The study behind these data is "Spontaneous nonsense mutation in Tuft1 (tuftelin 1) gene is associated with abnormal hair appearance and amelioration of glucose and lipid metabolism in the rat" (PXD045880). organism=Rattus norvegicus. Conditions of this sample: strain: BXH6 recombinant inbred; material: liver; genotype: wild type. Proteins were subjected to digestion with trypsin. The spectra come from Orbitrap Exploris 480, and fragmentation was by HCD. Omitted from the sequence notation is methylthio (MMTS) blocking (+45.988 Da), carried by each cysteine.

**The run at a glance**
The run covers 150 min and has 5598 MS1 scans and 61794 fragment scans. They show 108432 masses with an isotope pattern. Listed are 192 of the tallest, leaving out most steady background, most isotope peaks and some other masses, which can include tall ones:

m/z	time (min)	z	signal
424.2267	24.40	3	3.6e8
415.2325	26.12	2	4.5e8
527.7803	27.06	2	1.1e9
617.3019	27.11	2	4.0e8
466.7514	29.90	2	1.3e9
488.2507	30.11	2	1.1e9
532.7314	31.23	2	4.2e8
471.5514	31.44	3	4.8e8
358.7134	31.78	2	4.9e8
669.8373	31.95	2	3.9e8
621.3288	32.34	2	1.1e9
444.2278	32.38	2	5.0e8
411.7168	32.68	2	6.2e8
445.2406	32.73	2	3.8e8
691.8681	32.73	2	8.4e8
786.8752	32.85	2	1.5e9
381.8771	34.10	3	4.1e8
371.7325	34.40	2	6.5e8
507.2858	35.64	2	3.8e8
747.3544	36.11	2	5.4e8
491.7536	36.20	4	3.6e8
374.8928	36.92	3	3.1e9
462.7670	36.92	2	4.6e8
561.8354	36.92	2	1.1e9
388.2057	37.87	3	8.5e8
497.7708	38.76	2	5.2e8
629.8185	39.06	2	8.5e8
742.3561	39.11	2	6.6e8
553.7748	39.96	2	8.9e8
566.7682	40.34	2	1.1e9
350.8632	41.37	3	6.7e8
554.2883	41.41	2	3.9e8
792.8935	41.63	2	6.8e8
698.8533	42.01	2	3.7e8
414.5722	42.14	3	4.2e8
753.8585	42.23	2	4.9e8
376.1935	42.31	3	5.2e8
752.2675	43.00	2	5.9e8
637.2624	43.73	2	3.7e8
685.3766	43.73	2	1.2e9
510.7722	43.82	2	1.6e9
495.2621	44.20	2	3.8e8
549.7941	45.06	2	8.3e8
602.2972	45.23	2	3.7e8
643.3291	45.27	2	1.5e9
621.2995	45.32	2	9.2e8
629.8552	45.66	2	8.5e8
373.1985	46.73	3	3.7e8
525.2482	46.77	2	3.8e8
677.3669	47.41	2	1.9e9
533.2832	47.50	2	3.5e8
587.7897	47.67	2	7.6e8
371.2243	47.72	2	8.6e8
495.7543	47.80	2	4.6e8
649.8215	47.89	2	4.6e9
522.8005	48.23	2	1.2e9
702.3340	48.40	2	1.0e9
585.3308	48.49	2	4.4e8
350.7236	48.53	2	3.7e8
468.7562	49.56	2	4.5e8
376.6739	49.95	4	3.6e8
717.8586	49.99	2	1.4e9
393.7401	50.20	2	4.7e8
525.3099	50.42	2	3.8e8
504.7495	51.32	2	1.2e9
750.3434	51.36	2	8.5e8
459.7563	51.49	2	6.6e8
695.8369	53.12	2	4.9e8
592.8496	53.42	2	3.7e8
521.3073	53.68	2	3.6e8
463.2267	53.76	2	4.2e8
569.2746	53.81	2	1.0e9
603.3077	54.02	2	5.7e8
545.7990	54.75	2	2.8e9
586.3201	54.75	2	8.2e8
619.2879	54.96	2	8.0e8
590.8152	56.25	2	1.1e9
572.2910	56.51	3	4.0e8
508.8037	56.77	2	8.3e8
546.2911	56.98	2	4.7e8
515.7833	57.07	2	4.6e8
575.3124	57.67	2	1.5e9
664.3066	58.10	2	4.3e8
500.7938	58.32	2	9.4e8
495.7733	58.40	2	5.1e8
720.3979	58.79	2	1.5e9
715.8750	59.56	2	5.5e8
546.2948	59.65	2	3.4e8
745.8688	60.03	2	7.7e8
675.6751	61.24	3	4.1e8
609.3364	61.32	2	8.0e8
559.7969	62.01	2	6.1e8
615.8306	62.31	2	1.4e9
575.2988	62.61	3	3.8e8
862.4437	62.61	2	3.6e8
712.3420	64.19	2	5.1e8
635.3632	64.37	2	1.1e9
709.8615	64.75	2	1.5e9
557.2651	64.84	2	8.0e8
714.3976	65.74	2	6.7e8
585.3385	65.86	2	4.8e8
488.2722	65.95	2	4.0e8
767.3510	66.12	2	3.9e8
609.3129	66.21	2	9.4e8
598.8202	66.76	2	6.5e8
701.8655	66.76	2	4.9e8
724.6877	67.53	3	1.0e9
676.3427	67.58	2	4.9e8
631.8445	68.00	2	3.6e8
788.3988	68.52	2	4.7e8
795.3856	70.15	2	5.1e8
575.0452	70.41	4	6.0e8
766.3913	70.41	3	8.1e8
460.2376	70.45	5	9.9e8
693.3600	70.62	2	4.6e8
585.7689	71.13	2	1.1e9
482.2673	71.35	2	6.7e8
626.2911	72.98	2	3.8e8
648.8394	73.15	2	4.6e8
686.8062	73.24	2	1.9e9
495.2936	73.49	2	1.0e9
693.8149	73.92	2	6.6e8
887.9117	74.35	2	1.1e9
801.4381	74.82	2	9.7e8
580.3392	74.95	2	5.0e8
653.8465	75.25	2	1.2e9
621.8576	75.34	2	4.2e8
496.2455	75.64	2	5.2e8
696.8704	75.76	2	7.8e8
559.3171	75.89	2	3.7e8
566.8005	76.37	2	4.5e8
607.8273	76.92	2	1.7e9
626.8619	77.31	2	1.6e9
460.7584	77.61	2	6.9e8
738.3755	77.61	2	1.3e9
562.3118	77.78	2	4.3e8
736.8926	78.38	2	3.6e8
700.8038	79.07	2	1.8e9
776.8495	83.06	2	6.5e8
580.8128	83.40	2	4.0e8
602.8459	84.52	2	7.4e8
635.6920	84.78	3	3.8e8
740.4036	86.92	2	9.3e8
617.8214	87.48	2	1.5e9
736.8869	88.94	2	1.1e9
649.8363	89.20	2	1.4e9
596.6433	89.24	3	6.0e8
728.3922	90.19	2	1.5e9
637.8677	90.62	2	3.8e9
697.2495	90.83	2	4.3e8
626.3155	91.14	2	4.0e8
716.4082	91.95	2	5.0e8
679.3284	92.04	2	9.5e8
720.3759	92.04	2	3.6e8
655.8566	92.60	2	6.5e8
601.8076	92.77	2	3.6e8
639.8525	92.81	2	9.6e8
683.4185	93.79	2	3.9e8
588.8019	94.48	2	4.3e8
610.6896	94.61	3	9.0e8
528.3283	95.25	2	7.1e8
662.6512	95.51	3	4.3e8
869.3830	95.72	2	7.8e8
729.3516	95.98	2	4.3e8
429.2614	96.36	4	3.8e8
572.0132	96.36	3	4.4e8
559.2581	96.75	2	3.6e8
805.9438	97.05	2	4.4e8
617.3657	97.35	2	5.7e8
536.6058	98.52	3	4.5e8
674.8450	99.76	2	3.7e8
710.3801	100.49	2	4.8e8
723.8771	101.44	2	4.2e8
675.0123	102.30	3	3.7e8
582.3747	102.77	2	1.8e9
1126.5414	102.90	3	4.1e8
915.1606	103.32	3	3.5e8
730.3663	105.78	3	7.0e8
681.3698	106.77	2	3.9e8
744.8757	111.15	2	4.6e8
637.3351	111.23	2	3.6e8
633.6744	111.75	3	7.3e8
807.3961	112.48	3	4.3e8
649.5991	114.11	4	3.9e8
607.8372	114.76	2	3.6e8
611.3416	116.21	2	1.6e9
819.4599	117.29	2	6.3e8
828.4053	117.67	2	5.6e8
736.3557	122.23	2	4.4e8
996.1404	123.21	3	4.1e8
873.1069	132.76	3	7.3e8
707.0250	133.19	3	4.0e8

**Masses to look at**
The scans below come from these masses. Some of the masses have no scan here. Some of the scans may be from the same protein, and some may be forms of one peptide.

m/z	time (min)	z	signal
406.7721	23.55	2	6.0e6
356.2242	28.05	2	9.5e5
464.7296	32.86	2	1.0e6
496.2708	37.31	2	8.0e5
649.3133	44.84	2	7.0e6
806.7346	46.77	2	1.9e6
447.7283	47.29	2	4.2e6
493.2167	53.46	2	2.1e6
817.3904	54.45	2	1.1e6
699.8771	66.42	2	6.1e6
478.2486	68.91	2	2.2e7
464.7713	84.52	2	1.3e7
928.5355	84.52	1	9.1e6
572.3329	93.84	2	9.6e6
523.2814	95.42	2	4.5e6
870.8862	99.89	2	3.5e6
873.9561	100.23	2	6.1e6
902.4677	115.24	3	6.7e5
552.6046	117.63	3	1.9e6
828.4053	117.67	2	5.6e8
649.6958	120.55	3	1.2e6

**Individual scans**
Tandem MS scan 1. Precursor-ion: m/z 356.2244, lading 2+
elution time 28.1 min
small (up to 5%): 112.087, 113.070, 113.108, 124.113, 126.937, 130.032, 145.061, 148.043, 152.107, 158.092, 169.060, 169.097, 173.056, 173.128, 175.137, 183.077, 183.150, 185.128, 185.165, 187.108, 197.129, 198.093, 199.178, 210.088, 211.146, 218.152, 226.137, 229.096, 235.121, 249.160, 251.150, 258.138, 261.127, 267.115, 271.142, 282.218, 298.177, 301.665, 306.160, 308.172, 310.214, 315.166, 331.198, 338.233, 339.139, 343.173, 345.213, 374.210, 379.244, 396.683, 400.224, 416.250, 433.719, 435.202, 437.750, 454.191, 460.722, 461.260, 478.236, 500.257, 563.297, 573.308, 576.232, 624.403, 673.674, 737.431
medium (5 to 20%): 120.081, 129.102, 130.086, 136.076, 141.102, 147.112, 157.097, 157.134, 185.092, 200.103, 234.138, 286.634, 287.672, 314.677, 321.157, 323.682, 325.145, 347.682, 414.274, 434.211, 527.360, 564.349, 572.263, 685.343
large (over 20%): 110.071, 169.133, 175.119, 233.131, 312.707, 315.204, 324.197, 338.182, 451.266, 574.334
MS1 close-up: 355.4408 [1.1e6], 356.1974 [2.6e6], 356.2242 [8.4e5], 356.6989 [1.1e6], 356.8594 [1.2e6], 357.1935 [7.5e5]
Matches:
1) SPLVPAK (good)
Source protein: Phosphatase and actin regulator 4 (Phactr4, A0A8I6AQY6)
Interpreted peaks:
ion	m/z
y(1)-H2O	129.102
y(1)-NH3	130.086
y(1)	147.112
a(2)	157.097
b(2)	185.092
y(2)	218.152
b(3)	298.177
y(6)++	312.707
y(3)	315.204
y(4)	414.274
y(5)	527.360
y(6)	624.403

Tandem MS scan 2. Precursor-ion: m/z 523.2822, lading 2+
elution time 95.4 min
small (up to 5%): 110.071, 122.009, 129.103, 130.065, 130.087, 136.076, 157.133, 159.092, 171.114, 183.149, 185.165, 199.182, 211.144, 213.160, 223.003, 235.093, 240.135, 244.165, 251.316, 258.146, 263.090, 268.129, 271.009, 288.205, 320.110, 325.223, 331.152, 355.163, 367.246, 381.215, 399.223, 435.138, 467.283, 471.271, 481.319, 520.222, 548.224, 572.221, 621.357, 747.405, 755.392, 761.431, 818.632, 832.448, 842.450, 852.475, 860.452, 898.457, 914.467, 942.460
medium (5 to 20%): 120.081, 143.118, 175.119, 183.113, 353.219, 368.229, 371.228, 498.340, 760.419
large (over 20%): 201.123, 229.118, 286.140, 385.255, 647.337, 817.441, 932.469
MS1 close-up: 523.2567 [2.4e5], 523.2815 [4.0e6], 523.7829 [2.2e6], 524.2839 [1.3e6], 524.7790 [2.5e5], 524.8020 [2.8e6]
Matches:
1) LDGLCIPLR (firm)
Source protein: Prolow-density lipoprotein receptor-related protein 1 (Lrp1, G3V928)
Interpreted peaks:
ion	m/z
internal GL-CO	143.118
internal GL	171.114
y(1)	175.119
internal IP-CO	183.149
a(2)	201.123
internal IP	211.144
b(2)	229.118
internal LC-CO	235.093
a(3)	258.146
internal LC	263.090
b(3)-H2O	268.129
b(3)	286.140
y(2)	288.205
internal GLC	320.110
y(3)-H2O	367.246
y(3)-NH3	368.229
a(4)	371.228
b(4)-H2O	381.215
y(3)	385.255
b(4)	399.223
internal DGLC	435.138
y(4)	498.340
a(5)	520.222
b(5)	548.224
y(5)	647.337
y(6)	760.419
y(7)	817.441
y(8)	932.469

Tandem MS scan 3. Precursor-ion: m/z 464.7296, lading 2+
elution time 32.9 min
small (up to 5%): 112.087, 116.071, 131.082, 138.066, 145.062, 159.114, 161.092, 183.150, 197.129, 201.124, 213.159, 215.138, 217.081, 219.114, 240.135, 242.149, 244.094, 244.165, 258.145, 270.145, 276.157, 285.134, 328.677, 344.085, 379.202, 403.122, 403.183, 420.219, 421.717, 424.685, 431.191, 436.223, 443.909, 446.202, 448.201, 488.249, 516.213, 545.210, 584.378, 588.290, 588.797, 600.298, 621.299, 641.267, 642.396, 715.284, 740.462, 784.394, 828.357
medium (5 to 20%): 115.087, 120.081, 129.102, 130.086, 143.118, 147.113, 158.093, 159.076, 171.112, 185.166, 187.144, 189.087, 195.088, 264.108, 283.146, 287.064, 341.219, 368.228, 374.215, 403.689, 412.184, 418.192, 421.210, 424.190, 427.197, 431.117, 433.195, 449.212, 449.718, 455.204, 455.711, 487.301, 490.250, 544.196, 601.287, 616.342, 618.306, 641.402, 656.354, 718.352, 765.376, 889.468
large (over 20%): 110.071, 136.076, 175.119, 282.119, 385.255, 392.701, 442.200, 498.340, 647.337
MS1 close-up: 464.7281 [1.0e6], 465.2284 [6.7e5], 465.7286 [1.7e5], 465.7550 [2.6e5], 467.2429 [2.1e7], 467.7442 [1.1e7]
Matches:
1) SGHCIPLR (firm)
Source protein: Prolow-density lipoprotein receptor-related protein 1 (Lrp1, G3V928)
Interpreted peaks:
ion	m/z
immonium H	110.071
immonium R-NH3	112.087
b(2)	145.062
y(1)-NH3	158.093
y(1)	175.119
internal GH	195.088
b(3)-H2O	264.108
b(3)	282.119
internal HC	287.064
internal GHC	344.085
y(3)-NH3	368.228
y(3)	385.255
y(6)++	392.701
a(4)	403.122
y(7)++	421.210
b(4)	431.117
y(4)	498.340
b(5)	544.196
y(5)	647.337
y(6)	784.394

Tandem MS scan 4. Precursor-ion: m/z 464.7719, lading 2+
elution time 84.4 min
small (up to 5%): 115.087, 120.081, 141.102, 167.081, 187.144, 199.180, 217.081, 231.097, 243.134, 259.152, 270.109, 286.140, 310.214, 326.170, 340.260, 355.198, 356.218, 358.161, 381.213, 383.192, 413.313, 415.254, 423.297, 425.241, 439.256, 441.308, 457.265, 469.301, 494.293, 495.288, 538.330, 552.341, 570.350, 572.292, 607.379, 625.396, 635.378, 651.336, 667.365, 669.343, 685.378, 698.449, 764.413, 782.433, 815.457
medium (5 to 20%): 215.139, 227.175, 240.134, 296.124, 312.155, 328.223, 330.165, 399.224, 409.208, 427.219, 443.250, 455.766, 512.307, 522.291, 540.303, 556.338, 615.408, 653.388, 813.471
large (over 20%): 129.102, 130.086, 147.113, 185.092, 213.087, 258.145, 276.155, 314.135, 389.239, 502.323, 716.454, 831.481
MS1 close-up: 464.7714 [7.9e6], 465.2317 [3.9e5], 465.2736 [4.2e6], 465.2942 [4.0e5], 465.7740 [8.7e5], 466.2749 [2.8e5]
Matches:
1) PSEILEIK (good)
Interpreted peaks:
ion	m/z
y(1)-H2O	129.102
y(1)-NH3	130.086
y(1)	147.113
b(2)-H2O	167.081
b(2)	185.092
internal IL-CO	199.180
internal EI-CO	215.139
internal SE	217.081
internal IL	227.175
internal EI	243.134
a(3)	286.140
b(3)-H2O	296.124
internal SEI-H2O	312.155
b(3)	314.135
internal SEI	330.165
internal EIL	356.218
y(3)	389.239
a(4)	399.224
b(4)-H2O	409.208
b(4)	427.219
internal SEIL	443.250
parent-H2O++	455.766
internal ILEI	469.301
y(4)	502.323
a(5)	512.307
b(5)-H2O	522.291
b(5)	540.303
y(5)	615.408
b(6)-H2O	651.336
b(6)	669.343
b(7)-H2O	764.413
b(7)	782.433
y(7)-H2O	813.471
y(7)	831.481

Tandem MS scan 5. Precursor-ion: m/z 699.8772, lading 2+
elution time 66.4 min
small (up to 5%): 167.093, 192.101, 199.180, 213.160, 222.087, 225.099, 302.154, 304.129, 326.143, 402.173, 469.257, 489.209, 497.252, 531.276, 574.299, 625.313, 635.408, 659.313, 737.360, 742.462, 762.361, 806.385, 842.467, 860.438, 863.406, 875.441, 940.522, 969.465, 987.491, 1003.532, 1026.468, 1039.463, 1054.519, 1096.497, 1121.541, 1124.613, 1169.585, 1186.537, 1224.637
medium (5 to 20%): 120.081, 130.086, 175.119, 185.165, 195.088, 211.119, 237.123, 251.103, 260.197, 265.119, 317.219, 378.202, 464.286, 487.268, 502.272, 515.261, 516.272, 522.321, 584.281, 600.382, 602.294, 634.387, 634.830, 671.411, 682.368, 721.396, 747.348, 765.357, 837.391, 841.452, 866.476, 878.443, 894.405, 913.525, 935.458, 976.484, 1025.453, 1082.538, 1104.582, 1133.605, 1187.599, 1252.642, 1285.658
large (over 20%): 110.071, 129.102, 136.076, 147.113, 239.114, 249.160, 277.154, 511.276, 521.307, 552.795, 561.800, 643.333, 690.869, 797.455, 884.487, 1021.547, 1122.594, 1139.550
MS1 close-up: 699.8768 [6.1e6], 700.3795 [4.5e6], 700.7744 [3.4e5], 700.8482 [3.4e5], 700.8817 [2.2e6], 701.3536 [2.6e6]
Matches:
1) LYTHSYLGFGLK (firm)
Source protein: Ectonucleoside triphosphate diphosphohydrolase 5 (Entpd5, Q6P6S9)
Interpreted peaks:
ion	m/z
immonium H	110.071
immonium F	120.081
y(1)-H2O	129.102
y(1)-NH3	130.086
immonium Y	136.076
y(1)	147.113
internal TH-CO	211.119
internal HS	225.099
internal YT-CO	237.123
internal TH	239.114
a(2)	249.160
internal SY	251.103
y(2)	260.197
internal YT	265.119
b(2)	277.154
y(3)	317.219
b(3)	378.202
y(4)	464.286
a(4)	487.268
internal YTHS	489.209
b(4)-H2O	497.252
y(9)-H2O++	502.272
y(9)++	511.276
b(4)	515.261
y(5)	521.307
y(10)-H2O++	552.795
y(10)++	561.800
a(5)	574.299
b(5)-H2O	584.281
b(5)	602.294
y(6)	634.387
y(11)++	643.333
parent-H2O++	690.869
a(6)	737.360
b(6)-H2O	747.348
b(6)	765.357
y(7)	797.455
b(7)-H2O	860.438
y(8)-H2O	866.476
b(7)	878.443
y(8)	884.487
b(8)	935.458
y(9)-H2O	1003.532
y(9)	1021.547
b(9)	1082.538
y(10)-H2O	1104.582
b(10)-H2O	1121.541
y(10)	1122.594
b(10)	1139.550
a(11)	1224.637
b(11)	1252.642
y(11)	1285.658

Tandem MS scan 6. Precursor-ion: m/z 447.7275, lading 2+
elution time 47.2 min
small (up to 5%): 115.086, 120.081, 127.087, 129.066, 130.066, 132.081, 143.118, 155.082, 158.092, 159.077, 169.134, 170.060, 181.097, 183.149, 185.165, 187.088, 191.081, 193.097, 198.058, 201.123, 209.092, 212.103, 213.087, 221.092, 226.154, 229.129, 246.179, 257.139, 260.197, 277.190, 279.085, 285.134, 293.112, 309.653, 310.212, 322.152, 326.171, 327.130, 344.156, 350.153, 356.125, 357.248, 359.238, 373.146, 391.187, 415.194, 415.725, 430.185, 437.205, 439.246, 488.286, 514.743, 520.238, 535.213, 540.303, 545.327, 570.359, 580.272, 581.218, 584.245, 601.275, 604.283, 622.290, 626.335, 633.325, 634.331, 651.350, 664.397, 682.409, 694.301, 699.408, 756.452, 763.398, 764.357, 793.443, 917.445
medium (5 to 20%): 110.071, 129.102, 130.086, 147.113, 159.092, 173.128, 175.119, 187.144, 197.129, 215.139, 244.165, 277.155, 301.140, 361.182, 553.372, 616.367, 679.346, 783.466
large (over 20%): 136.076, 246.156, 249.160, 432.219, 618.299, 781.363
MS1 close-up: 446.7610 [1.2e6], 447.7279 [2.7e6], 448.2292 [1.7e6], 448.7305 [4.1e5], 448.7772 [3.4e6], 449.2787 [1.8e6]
Matches:
1) IYWADAR (firm)
Source protein: Prolow-density lipoprotein receptor-related protein 1 (Lrp1, G3V928)
Interpreted peaks:
ion	m/z
immonium Y	136.076
y(1)-NH3	158.092
immonium W	159.092
y(1)	175.119
y(2)-NH3	229.129
y(2)	246.156
a(2)	249.160
b(2)	277.155
y(5)-NH3++	301.140
y(5)++	309.653
internal YW-CO	322.152
y(3)-NH3	344.156
internal YW	350.153
y(3)	361.182
y(6)++	391.187
y(4)-NH3	415.194
y(4)	432.219
y(5)-NH3	601.275
y(5)	618.299
y(6)	781.363

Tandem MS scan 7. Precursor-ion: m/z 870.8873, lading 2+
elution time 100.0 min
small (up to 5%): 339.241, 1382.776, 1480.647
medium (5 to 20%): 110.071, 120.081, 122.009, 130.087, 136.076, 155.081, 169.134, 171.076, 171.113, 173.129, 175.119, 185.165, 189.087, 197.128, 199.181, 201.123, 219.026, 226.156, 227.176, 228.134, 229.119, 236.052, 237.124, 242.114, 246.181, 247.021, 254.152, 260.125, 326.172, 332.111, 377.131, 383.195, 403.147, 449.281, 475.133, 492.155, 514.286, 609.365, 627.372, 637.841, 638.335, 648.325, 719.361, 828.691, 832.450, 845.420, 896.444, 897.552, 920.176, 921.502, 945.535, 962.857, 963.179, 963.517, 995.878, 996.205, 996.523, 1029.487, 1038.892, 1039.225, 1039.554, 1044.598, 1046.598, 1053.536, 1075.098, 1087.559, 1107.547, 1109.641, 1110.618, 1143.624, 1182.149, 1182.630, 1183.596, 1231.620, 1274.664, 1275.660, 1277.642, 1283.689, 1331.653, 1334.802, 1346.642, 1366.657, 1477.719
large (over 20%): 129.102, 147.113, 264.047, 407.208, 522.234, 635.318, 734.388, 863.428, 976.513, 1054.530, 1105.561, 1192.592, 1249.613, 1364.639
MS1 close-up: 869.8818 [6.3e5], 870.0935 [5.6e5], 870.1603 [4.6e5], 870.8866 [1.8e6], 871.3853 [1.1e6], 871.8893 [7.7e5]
Matches:
1) CNLDGSELEVIDTMR (firm)
Source protein: Prolow-density lipoprotein receptor-related protein 1 (Lrp1, G3V928)
Interpreted peaks:
ion	m/z
a(1)	122.009
y(1)	175.119
internal LD-CO	201.123
internal NL	228.134
internal LD	229.119
a(2)	236.052
b(2)-NH3	247.021
b(2)	264.047
b(3)	377.131
y(3)	407.208
b(4)-NH3	475.133
b(4)	492.155
y(4)	522.234
y(5)	635.318
y(6)	734.388
y(7)-H2O	845.420
y(7)	863.428
y(8)	976.513
y(9)	1105.561
y(10)	1192.592
y(11)	1249.613
y(12)	1364.639
y(13)	1477.719

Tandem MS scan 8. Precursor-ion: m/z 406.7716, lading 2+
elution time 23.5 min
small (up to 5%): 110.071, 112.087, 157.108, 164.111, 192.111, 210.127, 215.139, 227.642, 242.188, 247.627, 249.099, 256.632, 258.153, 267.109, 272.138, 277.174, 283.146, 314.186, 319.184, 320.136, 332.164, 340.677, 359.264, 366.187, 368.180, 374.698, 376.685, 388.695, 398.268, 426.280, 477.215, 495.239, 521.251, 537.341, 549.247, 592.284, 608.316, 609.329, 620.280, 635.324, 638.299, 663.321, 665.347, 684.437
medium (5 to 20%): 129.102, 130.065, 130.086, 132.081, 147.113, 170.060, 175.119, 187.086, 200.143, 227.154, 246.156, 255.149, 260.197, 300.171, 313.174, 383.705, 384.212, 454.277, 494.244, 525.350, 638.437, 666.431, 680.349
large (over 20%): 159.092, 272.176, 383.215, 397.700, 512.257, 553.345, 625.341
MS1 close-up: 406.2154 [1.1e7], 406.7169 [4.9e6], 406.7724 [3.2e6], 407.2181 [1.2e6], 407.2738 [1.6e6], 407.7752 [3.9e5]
Matches:
1) RTPVVLK (fair)
Source protein: Ectonucleoside triphosphate diphosphohydrolase 5 (Entpd5, Q6P6S9), if the peptide is right
Interpreted peaks:
ion	m/z
immonium R-NH3	112.087
y(1)-H2O	129.102
y(1)-NH3	130.086
y(1)	147.113
b(4)++	227.642
y(2)-H2O	242.188
b(2)	258.153
y(2)	260.197
b(5)++	277.174
y(3)	359.264
a(4)	426.280
b(4)	454.277
a(5)	525.350
b(5)	553.345
a(6)	638.437
b(6)	666.431

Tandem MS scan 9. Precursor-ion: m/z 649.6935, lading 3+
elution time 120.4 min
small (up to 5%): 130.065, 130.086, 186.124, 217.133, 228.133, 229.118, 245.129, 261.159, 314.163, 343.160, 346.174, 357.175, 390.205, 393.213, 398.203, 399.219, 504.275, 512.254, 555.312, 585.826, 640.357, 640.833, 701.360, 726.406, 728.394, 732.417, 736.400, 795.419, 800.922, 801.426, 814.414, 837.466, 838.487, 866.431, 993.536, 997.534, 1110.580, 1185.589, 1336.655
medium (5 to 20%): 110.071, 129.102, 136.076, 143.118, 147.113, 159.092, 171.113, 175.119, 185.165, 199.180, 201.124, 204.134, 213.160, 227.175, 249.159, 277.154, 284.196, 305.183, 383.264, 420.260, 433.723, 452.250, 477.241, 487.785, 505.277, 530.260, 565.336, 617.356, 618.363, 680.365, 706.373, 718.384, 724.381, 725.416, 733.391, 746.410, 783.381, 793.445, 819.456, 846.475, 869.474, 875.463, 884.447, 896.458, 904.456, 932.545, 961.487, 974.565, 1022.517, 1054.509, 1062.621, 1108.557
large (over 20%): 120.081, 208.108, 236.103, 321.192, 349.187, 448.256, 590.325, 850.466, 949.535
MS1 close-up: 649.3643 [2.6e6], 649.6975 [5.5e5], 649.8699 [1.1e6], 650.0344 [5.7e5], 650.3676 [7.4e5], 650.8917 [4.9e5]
Matches:
1) AVIVVQDIFGWQLSNTR isolated at M+1 (good)
Source protein: Carboxymethylenebutenolidase homolog (Cmbl, Q7TP52)
Interpreted peaks:
ion	m/z
immonium F	120.081
a(2)	143.118
immonium W	159.092
b(2)	171.113
y(1)	175.119
b(3)	284.196
b(4)	383.264
y(3)	390.205
y(4)	477.241
y(5)	590.325
y(6)-NH3	701.360
y(6)	718.384
b(7)	725.416
y(7)	904.456
y(8)	961.487
y(9)	1108.557
y(11)	1336.655

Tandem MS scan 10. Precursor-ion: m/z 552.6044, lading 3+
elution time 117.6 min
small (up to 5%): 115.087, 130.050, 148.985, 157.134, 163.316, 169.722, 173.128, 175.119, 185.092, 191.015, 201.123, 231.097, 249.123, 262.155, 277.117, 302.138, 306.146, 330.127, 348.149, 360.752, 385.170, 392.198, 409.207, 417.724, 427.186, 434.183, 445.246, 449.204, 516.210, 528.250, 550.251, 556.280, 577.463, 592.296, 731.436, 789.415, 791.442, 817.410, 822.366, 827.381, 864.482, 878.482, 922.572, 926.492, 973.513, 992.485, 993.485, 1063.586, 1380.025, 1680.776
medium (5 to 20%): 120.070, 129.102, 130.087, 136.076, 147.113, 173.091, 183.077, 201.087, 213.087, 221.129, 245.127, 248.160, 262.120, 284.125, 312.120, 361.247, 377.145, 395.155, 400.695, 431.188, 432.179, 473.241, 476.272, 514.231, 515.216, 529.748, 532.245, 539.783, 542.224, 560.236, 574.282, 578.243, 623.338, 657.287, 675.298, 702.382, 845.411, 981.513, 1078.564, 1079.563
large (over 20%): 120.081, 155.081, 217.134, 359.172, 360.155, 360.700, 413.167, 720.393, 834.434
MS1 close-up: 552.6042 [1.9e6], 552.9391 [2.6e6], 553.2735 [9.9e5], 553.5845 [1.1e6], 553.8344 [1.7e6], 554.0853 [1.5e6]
Matches:
1) EAETFPFNPFDLTK (firm)
Source protein: Catalase (Cat, P04762)
Interpreted peaks:
ion	m/z
immonium F	120.081
y(1)-H2O	129.102
y(1)-NH3	130.087
y(1)	147.113
a(2)	173.091
b(2)-H2O	183.077
b(2)	201.087
internal ET-H2O	213.087
internal FP-CO	217.134
internal TF-CO	221.129
internal ET	231.097
internal FP	245.127
y(2)	248.160
internal TF	249.123
internal FN	262.120
a(3)	302.138
b(3)-H2O	312.120
b(3)	330.127
internal PFN	359.172
internal PFD	360.155
y(6)++	360.700
y(3)	361.247
internal FPF	392.198
y(7)-NH3++	409.207
b(4)-H2O	413.167
y(7)++	417.724
internal AETF	449.204
internal PFDL	473.241
y(4)	476.272
y(9)++	539.783
a(5)	550.251
b(5)-H2O	560.236
internal PFDLT	574.282
b(5)	578.243
y(5)	623.338
b(6)-H2O	657.287
b(6)	675.298
y(6)-H2O	702.382
y(6)	720.393
y(7)-NH3	817.410
b(7)	822.366
y(7)	834.434
y(8)	981.513
y(9)	1078.564

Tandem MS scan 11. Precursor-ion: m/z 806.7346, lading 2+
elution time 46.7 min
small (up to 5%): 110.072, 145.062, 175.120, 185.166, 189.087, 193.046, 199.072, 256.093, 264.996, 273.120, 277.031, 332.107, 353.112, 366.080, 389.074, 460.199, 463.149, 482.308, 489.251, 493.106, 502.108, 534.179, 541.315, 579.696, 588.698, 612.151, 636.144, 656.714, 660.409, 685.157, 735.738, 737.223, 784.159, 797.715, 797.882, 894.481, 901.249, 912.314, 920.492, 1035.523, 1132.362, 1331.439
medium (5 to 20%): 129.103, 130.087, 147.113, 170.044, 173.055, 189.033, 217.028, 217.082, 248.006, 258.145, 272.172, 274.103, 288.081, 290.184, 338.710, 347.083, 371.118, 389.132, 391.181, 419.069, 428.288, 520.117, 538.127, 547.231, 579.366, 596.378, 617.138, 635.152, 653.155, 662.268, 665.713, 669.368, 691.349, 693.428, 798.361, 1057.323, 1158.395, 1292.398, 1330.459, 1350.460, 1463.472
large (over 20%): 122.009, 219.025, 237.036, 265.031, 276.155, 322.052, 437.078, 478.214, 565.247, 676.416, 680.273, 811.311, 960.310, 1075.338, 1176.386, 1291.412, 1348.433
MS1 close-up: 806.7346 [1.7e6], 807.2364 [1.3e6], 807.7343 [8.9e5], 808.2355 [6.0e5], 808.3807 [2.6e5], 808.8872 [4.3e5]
Matches:
1) CDGDTDCMDSSDEK (firm)
Source protein: Prolow-density lipoprotein receptor-related protein 1 (Lrp1, G3V928)
Interpreted peaks:
ion	m/z
a(1)	122.009
y(1)-H2O	129.103
y(1)-NH3	130.087
internal DG-CO	145.062
y(1)	147.113
internal DG	173.055
internal DT-CO	189.087
internal DT-H2O	199.072
internal DT	217.082
a(2)	237.036
internal GDT-H2O	256.093
y(2)-H2O	258.145
b(2)	265.031
internal GDT	274.103
y(2)	276.155
internal DGD	288.081
b(3)	322.052
internal DTD	332.107
internal TDC	366.080
internal DGDT	389.132
y(3)	391.181
b(4)-H2O	419.069
b(4)	437.078
y(4)-H2O	460.199
y(4)	478.214
b(5)-H2O	520.117
b(5)	538.127
y(5)-H2O	547.231
y(5)	565.247
y(10)-H2O++	579.696
y(10)++	588.698
b(6)	653.155
y(6)-H2O	662.268
y(12)-H2O++	665.713
y(6)	680.273
y(7)	811.311
y(8)	960.310
y(9)-H2O	1057.323
y(9)	1075.338
y(10)	1176.386
y(11)	1291.412
y(12)	1348.433
y(13)	1463.472

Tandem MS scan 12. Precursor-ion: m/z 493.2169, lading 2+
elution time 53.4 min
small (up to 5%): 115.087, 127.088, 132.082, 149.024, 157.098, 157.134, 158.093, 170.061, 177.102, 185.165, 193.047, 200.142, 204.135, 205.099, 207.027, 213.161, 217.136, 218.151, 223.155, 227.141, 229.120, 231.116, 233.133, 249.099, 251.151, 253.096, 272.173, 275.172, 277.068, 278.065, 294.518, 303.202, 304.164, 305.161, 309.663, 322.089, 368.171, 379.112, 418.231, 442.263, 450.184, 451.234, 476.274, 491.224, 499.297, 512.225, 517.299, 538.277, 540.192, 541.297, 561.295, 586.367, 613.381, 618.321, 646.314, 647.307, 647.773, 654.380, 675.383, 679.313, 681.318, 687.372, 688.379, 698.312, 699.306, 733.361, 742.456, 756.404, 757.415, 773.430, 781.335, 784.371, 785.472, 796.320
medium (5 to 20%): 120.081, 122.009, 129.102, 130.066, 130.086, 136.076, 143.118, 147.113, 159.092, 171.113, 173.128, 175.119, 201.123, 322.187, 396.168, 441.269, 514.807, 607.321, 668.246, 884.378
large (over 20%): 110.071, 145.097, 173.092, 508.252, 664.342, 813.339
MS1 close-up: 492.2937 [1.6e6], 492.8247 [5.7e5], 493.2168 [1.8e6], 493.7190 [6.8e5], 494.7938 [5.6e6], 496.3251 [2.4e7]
Matches:
1) TACGVGEFR (firm)
Source protein: Prolow-density lipoprotein receptor-related protein 1 (Lrp1, G3V928)
Interpreted peaks:
ion	m/z
immonium F	120.081
internal GV-CO	129.102
a(2)	145.097
internal GV	157.098
y(1)-NH3	158.093
b(2)	173.092
y(1)	175.119
internal CG	207.027
internal ACG	278.065
y(5)++	304.164
y(2)-NH3	305.161
b(3)	322.089
y(2)	322.187
b(4)	379.112
y(3)	451.234
y(4)-NH3	491.224
y(4)	508.252
y(5)	607.321
y(6)	664.342
y(7)-NH3	796.320
y(7)	813.339
y(8)	884.378

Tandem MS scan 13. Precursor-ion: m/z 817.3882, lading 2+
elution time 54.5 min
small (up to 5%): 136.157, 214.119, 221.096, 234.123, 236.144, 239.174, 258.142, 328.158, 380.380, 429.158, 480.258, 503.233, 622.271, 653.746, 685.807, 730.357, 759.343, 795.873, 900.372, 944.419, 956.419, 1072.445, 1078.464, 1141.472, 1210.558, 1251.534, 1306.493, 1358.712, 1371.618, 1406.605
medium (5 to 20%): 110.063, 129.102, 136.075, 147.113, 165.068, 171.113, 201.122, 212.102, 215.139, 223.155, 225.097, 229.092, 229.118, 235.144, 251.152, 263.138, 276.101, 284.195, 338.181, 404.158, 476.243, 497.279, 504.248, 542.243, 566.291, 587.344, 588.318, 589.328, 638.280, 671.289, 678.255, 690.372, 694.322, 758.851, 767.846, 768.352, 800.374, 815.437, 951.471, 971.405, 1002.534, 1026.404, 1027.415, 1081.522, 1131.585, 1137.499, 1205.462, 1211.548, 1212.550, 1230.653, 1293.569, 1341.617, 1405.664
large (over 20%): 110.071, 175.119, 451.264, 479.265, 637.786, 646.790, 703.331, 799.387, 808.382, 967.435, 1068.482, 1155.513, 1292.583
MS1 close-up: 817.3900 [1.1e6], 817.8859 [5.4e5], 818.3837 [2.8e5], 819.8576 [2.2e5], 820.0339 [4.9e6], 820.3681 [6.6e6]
Matches:
1) VELHSTCQTISVDR (firm)
Source protein: Transcription elongation factor SPT5 (Supt5h, A0A8I5ZR84)
Interpreted peaks:
ion	m/z
immonium H	110.071
y(1)	175.119
a(2)	201.122
internal TI	215.139
internal LH-CO	223.155
internal HS	225.097
b(2)	229.118
internal LH	251.152
internal LHS	338.181
a(4)	451.264
y(4)	476.243
b(4)	479.265
b(5)	566.291
y(5)	589.328
y(11)-H2O++	637.786
y(11)-NH3++	638.280
y(11)++	646.790
y(6)	690.372
y(12)-H2O++	694.322
y(12)++	703.331
y(13)-H2O++	758.851
y(13)-NH3++	759.343
y(13)++	767.846
y(13)++ 13C	768.352
parent-H2O++	808.382
y(8)	967.435
b(9)-H2O	1027.415
y(9)	1068.482
y(10)-H2O	1137.499
y(10)	1155.513
y(11)	1292.583
y(12)	1405.664

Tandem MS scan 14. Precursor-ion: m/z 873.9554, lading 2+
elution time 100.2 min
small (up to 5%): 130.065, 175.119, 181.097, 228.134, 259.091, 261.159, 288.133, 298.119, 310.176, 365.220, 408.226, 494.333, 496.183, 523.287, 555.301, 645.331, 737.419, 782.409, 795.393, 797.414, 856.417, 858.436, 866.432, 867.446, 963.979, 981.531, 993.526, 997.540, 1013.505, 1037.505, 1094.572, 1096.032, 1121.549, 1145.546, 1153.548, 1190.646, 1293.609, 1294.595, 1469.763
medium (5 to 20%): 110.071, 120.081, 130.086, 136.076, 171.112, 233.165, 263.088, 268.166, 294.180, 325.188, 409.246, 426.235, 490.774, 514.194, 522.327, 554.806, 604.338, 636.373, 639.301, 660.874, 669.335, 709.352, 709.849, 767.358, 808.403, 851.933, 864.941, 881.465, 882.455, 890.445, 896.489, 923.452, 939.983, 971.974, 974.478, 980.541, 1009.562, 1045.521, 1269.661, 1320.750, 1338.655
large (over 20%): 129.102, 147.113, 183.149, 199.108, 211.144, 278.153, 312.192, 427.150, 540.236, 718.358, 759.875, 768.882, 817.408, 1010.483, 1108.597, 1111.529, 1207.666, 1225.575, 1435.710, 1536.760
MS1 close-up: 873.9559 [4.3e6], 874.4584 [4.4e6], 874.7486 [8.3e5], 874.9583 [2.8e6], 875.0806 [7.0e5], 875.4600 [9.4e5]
Matches:
1) IPTPLNTSGVQVICMK (firm)
Source protein: AP-2 complex subunit mu (Ap2m1, P84092)
Interpreted peaks:
ion	m/z
y(1)-H2O	129.102
y(1)-NH3	130.086
y(1)	147.113
internal PT-CO	171.112
internal PT-H2O	181.097
a(2)	183.149
internal PT	199.108
b(2)	211.144
internal LN	228.134
internal IC	263.088
y(2)	278.153
b(3)-H2O	294.180
b(3)	312.192
internal PLN	325.188
b(4)	409.246
internal TPLN	426.235
y(3)	427.150
a(5)	494.333
b(5)	522.327
internal PTPLN	523.287
y(4)	540.236
b(6)	636.373
y(5)	639.301
y(13)-H2O++	709.352
y(13)-NH3++	709.849
y(13)++	718.358
b(7)	737.419
y(14)-H2O++	759.875
y(6)	767.358
y(14)++	768.882
y(15)-H2O++	808.403
y(15)++	817.408
parent-H2O++	864.941
y(7)	866.432
b(9)	881.465
y(8)	923.452
b(10)	980.541
y(9)	1010.483
b(11)	1108.597
y(10)	1111.529
b(12)-NH3	1190.646
b(12)	1207.666
y(11)	1225.575
b(13)	1320.750
y(12)	1338.655
y(13)	1435.710
y(14)	1536.760

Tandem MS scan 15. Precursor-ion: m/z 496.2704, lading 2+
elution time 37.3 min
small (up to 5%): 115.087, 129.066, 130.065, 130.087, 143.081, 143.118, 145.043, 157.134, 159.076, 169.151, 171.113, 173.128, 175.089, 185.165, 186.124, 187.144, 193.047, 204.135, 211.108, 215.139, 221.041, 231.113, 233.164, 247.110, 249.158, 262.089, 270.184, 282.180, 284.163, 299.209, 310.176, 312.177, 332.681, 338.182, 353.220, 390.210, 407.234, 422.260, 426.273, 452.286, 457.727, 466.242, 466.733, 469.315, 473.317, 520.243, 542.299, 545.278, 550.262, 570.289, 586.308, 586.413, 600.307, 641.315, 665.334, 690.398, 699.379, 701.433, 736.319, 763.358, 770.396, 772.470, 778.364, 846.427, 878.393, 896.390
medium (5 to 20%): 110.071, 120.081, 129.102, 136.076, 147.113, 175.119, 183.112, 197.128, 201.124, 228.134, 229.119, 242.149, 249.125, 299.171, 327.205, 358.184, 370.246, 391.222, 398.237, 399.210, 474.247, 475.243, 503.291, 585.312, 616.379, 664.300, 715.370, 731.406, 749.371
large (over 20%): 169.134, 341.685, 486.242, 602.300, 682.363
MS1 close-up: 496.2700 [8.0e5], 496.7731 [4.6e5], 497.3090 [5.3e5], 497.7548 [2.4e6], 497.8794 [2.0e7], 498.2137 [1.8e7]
Matches:
1) (-17.03)-QVVPVSSHR (firm)
Source protein: Nuclear pore membrane glycoprotein 210 (Nup210, P11654)
Interpreted peaks:
ion	m/z
immonium H	110.071
internal VP-CO	169.134
y(1)	175.119
a(2)	183.112
internal VP	197.128
b(2)	211.108
a(3)	282.180
internal PVS	284.163
b(3)	310.176
y(2)	312.177
y(6)-H2O++	332.681
y(6)++	341.685
y(7)++	391.222
y(3)	399.210
y(4)	486.242
y(5)	585.312
y(6)-NH3	665.334
y(6)	682.363
Probably mixed in: GALFGANANR [z=2] - b(2) 129.066, b(3) 242.149, y(5) 545.278, y(6) 602.300, y(7) 749.371

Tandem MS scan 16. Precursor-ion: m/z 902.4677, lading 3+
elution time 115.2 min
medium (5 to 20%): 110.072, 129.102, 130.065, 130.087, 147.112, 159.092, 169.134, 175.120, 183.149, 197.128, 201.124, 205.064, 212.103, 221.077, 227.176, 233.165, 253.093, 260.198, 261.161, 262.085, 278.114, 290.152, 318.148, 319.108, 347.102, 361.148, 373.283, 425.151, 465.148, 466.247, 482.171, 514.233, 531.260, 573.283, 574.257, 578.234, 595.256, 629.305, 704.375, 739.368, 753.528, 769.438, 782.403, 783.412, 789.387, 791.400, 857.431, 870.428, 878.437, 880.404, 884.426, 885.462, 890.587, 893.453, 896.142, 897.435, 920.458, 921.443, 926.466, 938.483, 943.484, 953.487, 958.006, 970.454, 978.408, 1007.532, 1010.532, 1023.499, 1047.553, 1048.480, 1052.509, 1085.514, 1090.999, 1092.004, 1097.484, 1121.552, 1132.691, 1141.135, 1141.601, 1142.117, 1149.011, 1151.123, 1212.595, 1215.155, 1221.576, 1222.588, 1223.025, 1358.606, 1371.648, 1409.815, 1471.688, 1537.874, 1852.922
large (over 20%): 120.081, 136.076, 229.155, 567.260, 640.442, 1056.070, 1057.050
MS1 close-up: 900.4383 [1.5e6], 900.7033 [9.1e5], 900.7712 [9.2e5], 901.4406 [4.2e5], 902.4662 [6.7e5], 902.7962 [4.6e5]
Matches:
1) YNM(+15.99)GLPVDFDQYNELHLPAVILK (firm)
Source protein: Rho GTPase activating protein 1 (Arhgap1, A0A0G2JYR5)
Interpreted peaks:
ion	m/z
immonium H	110.072
immonium F	120.081
y(1)-H2O	129.102
y(1)-NH3	130.087
immonium Y	136.076
y(1)	147.112
y(2)	260.198
b(2)	278.114
internal M(+15.99)GL	318.148
internal NM(+15.99)G	319.108
y(3)	373.283
b(3)	425.151
b(4)-NH3	465.148
b(4)	482.171
b(5)-CH4SO	531.260
a(5)	567.260
b(5)-NH3	578.234
b(5)	595.256
y(6)	640.442
y(7)	753.528
y(13)++	769.438
y(8)	890.587
y(16)++	958.006
y(17)++	1007.532
y(18)-NH3++	1047.553
y(18)++	1056.070
y(20)++	1141.135
y(12)	1409.815
y(13)	1537.874

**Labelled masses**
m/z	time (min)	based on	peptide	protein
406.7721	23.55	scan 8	RTPVVLK (uncertain)	Entpd5, if the peptide is right
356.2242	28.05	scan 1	SPLVPAK	Phactr4
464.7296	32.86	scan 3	SGHCIPLR	Lrp1
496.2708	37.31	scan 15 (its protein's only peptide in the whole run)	(-17.03)-QVVPVSSHR	Nup210 (rests on one peptide)
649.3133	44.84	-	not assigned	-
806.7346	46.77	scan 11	CDGDTDCMDSSDEK	Lrp1
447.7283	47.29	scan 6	IYWADAR	Lrp1
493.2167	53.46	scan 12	TACGVGEFR	Lrp1
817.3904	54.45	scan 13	VELHSTCQTISVDR	Supt5h
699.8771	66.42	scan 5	LYTHSYLGFGLK	Entpd5
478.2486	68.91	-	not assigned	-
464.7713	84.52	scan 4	PSEILEIK	-
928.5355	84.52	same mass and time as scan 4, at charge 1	PSEILEIK	-
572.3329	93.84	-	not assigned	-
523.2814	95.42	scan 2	LDGLCIPLR	Lrp1
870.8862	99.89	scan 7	CNLDGSELEVIDTMR	Lrp1
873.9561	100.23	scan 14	IPTPLNTSGVQVICMK	Ap2m1
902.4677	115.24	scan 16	YNM(+15.99)GLPVDFDQYNELHLPAVILK	Arhgap1
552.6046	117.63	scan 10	EAETFPFNPFDLTK	Cat
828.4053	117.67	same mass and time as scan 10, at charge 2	EAETFPFNPFDLTK	Cat
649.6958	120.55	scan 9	AVIVVQDIFGWQLSNTR isolated at M+1	Cmbl

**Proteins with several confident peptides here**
- Scans 2, 3, 6, 7, 11 and 12: 6 peptides of Prolow-density lipoprotein receptor-related protein 1 (Lrp1, G3V928). These scans cover residues 1072-1080, 1083-1096, 1770-1784, 2604-2612, 3204-3210 and 3623-3630 of its 4545 residues.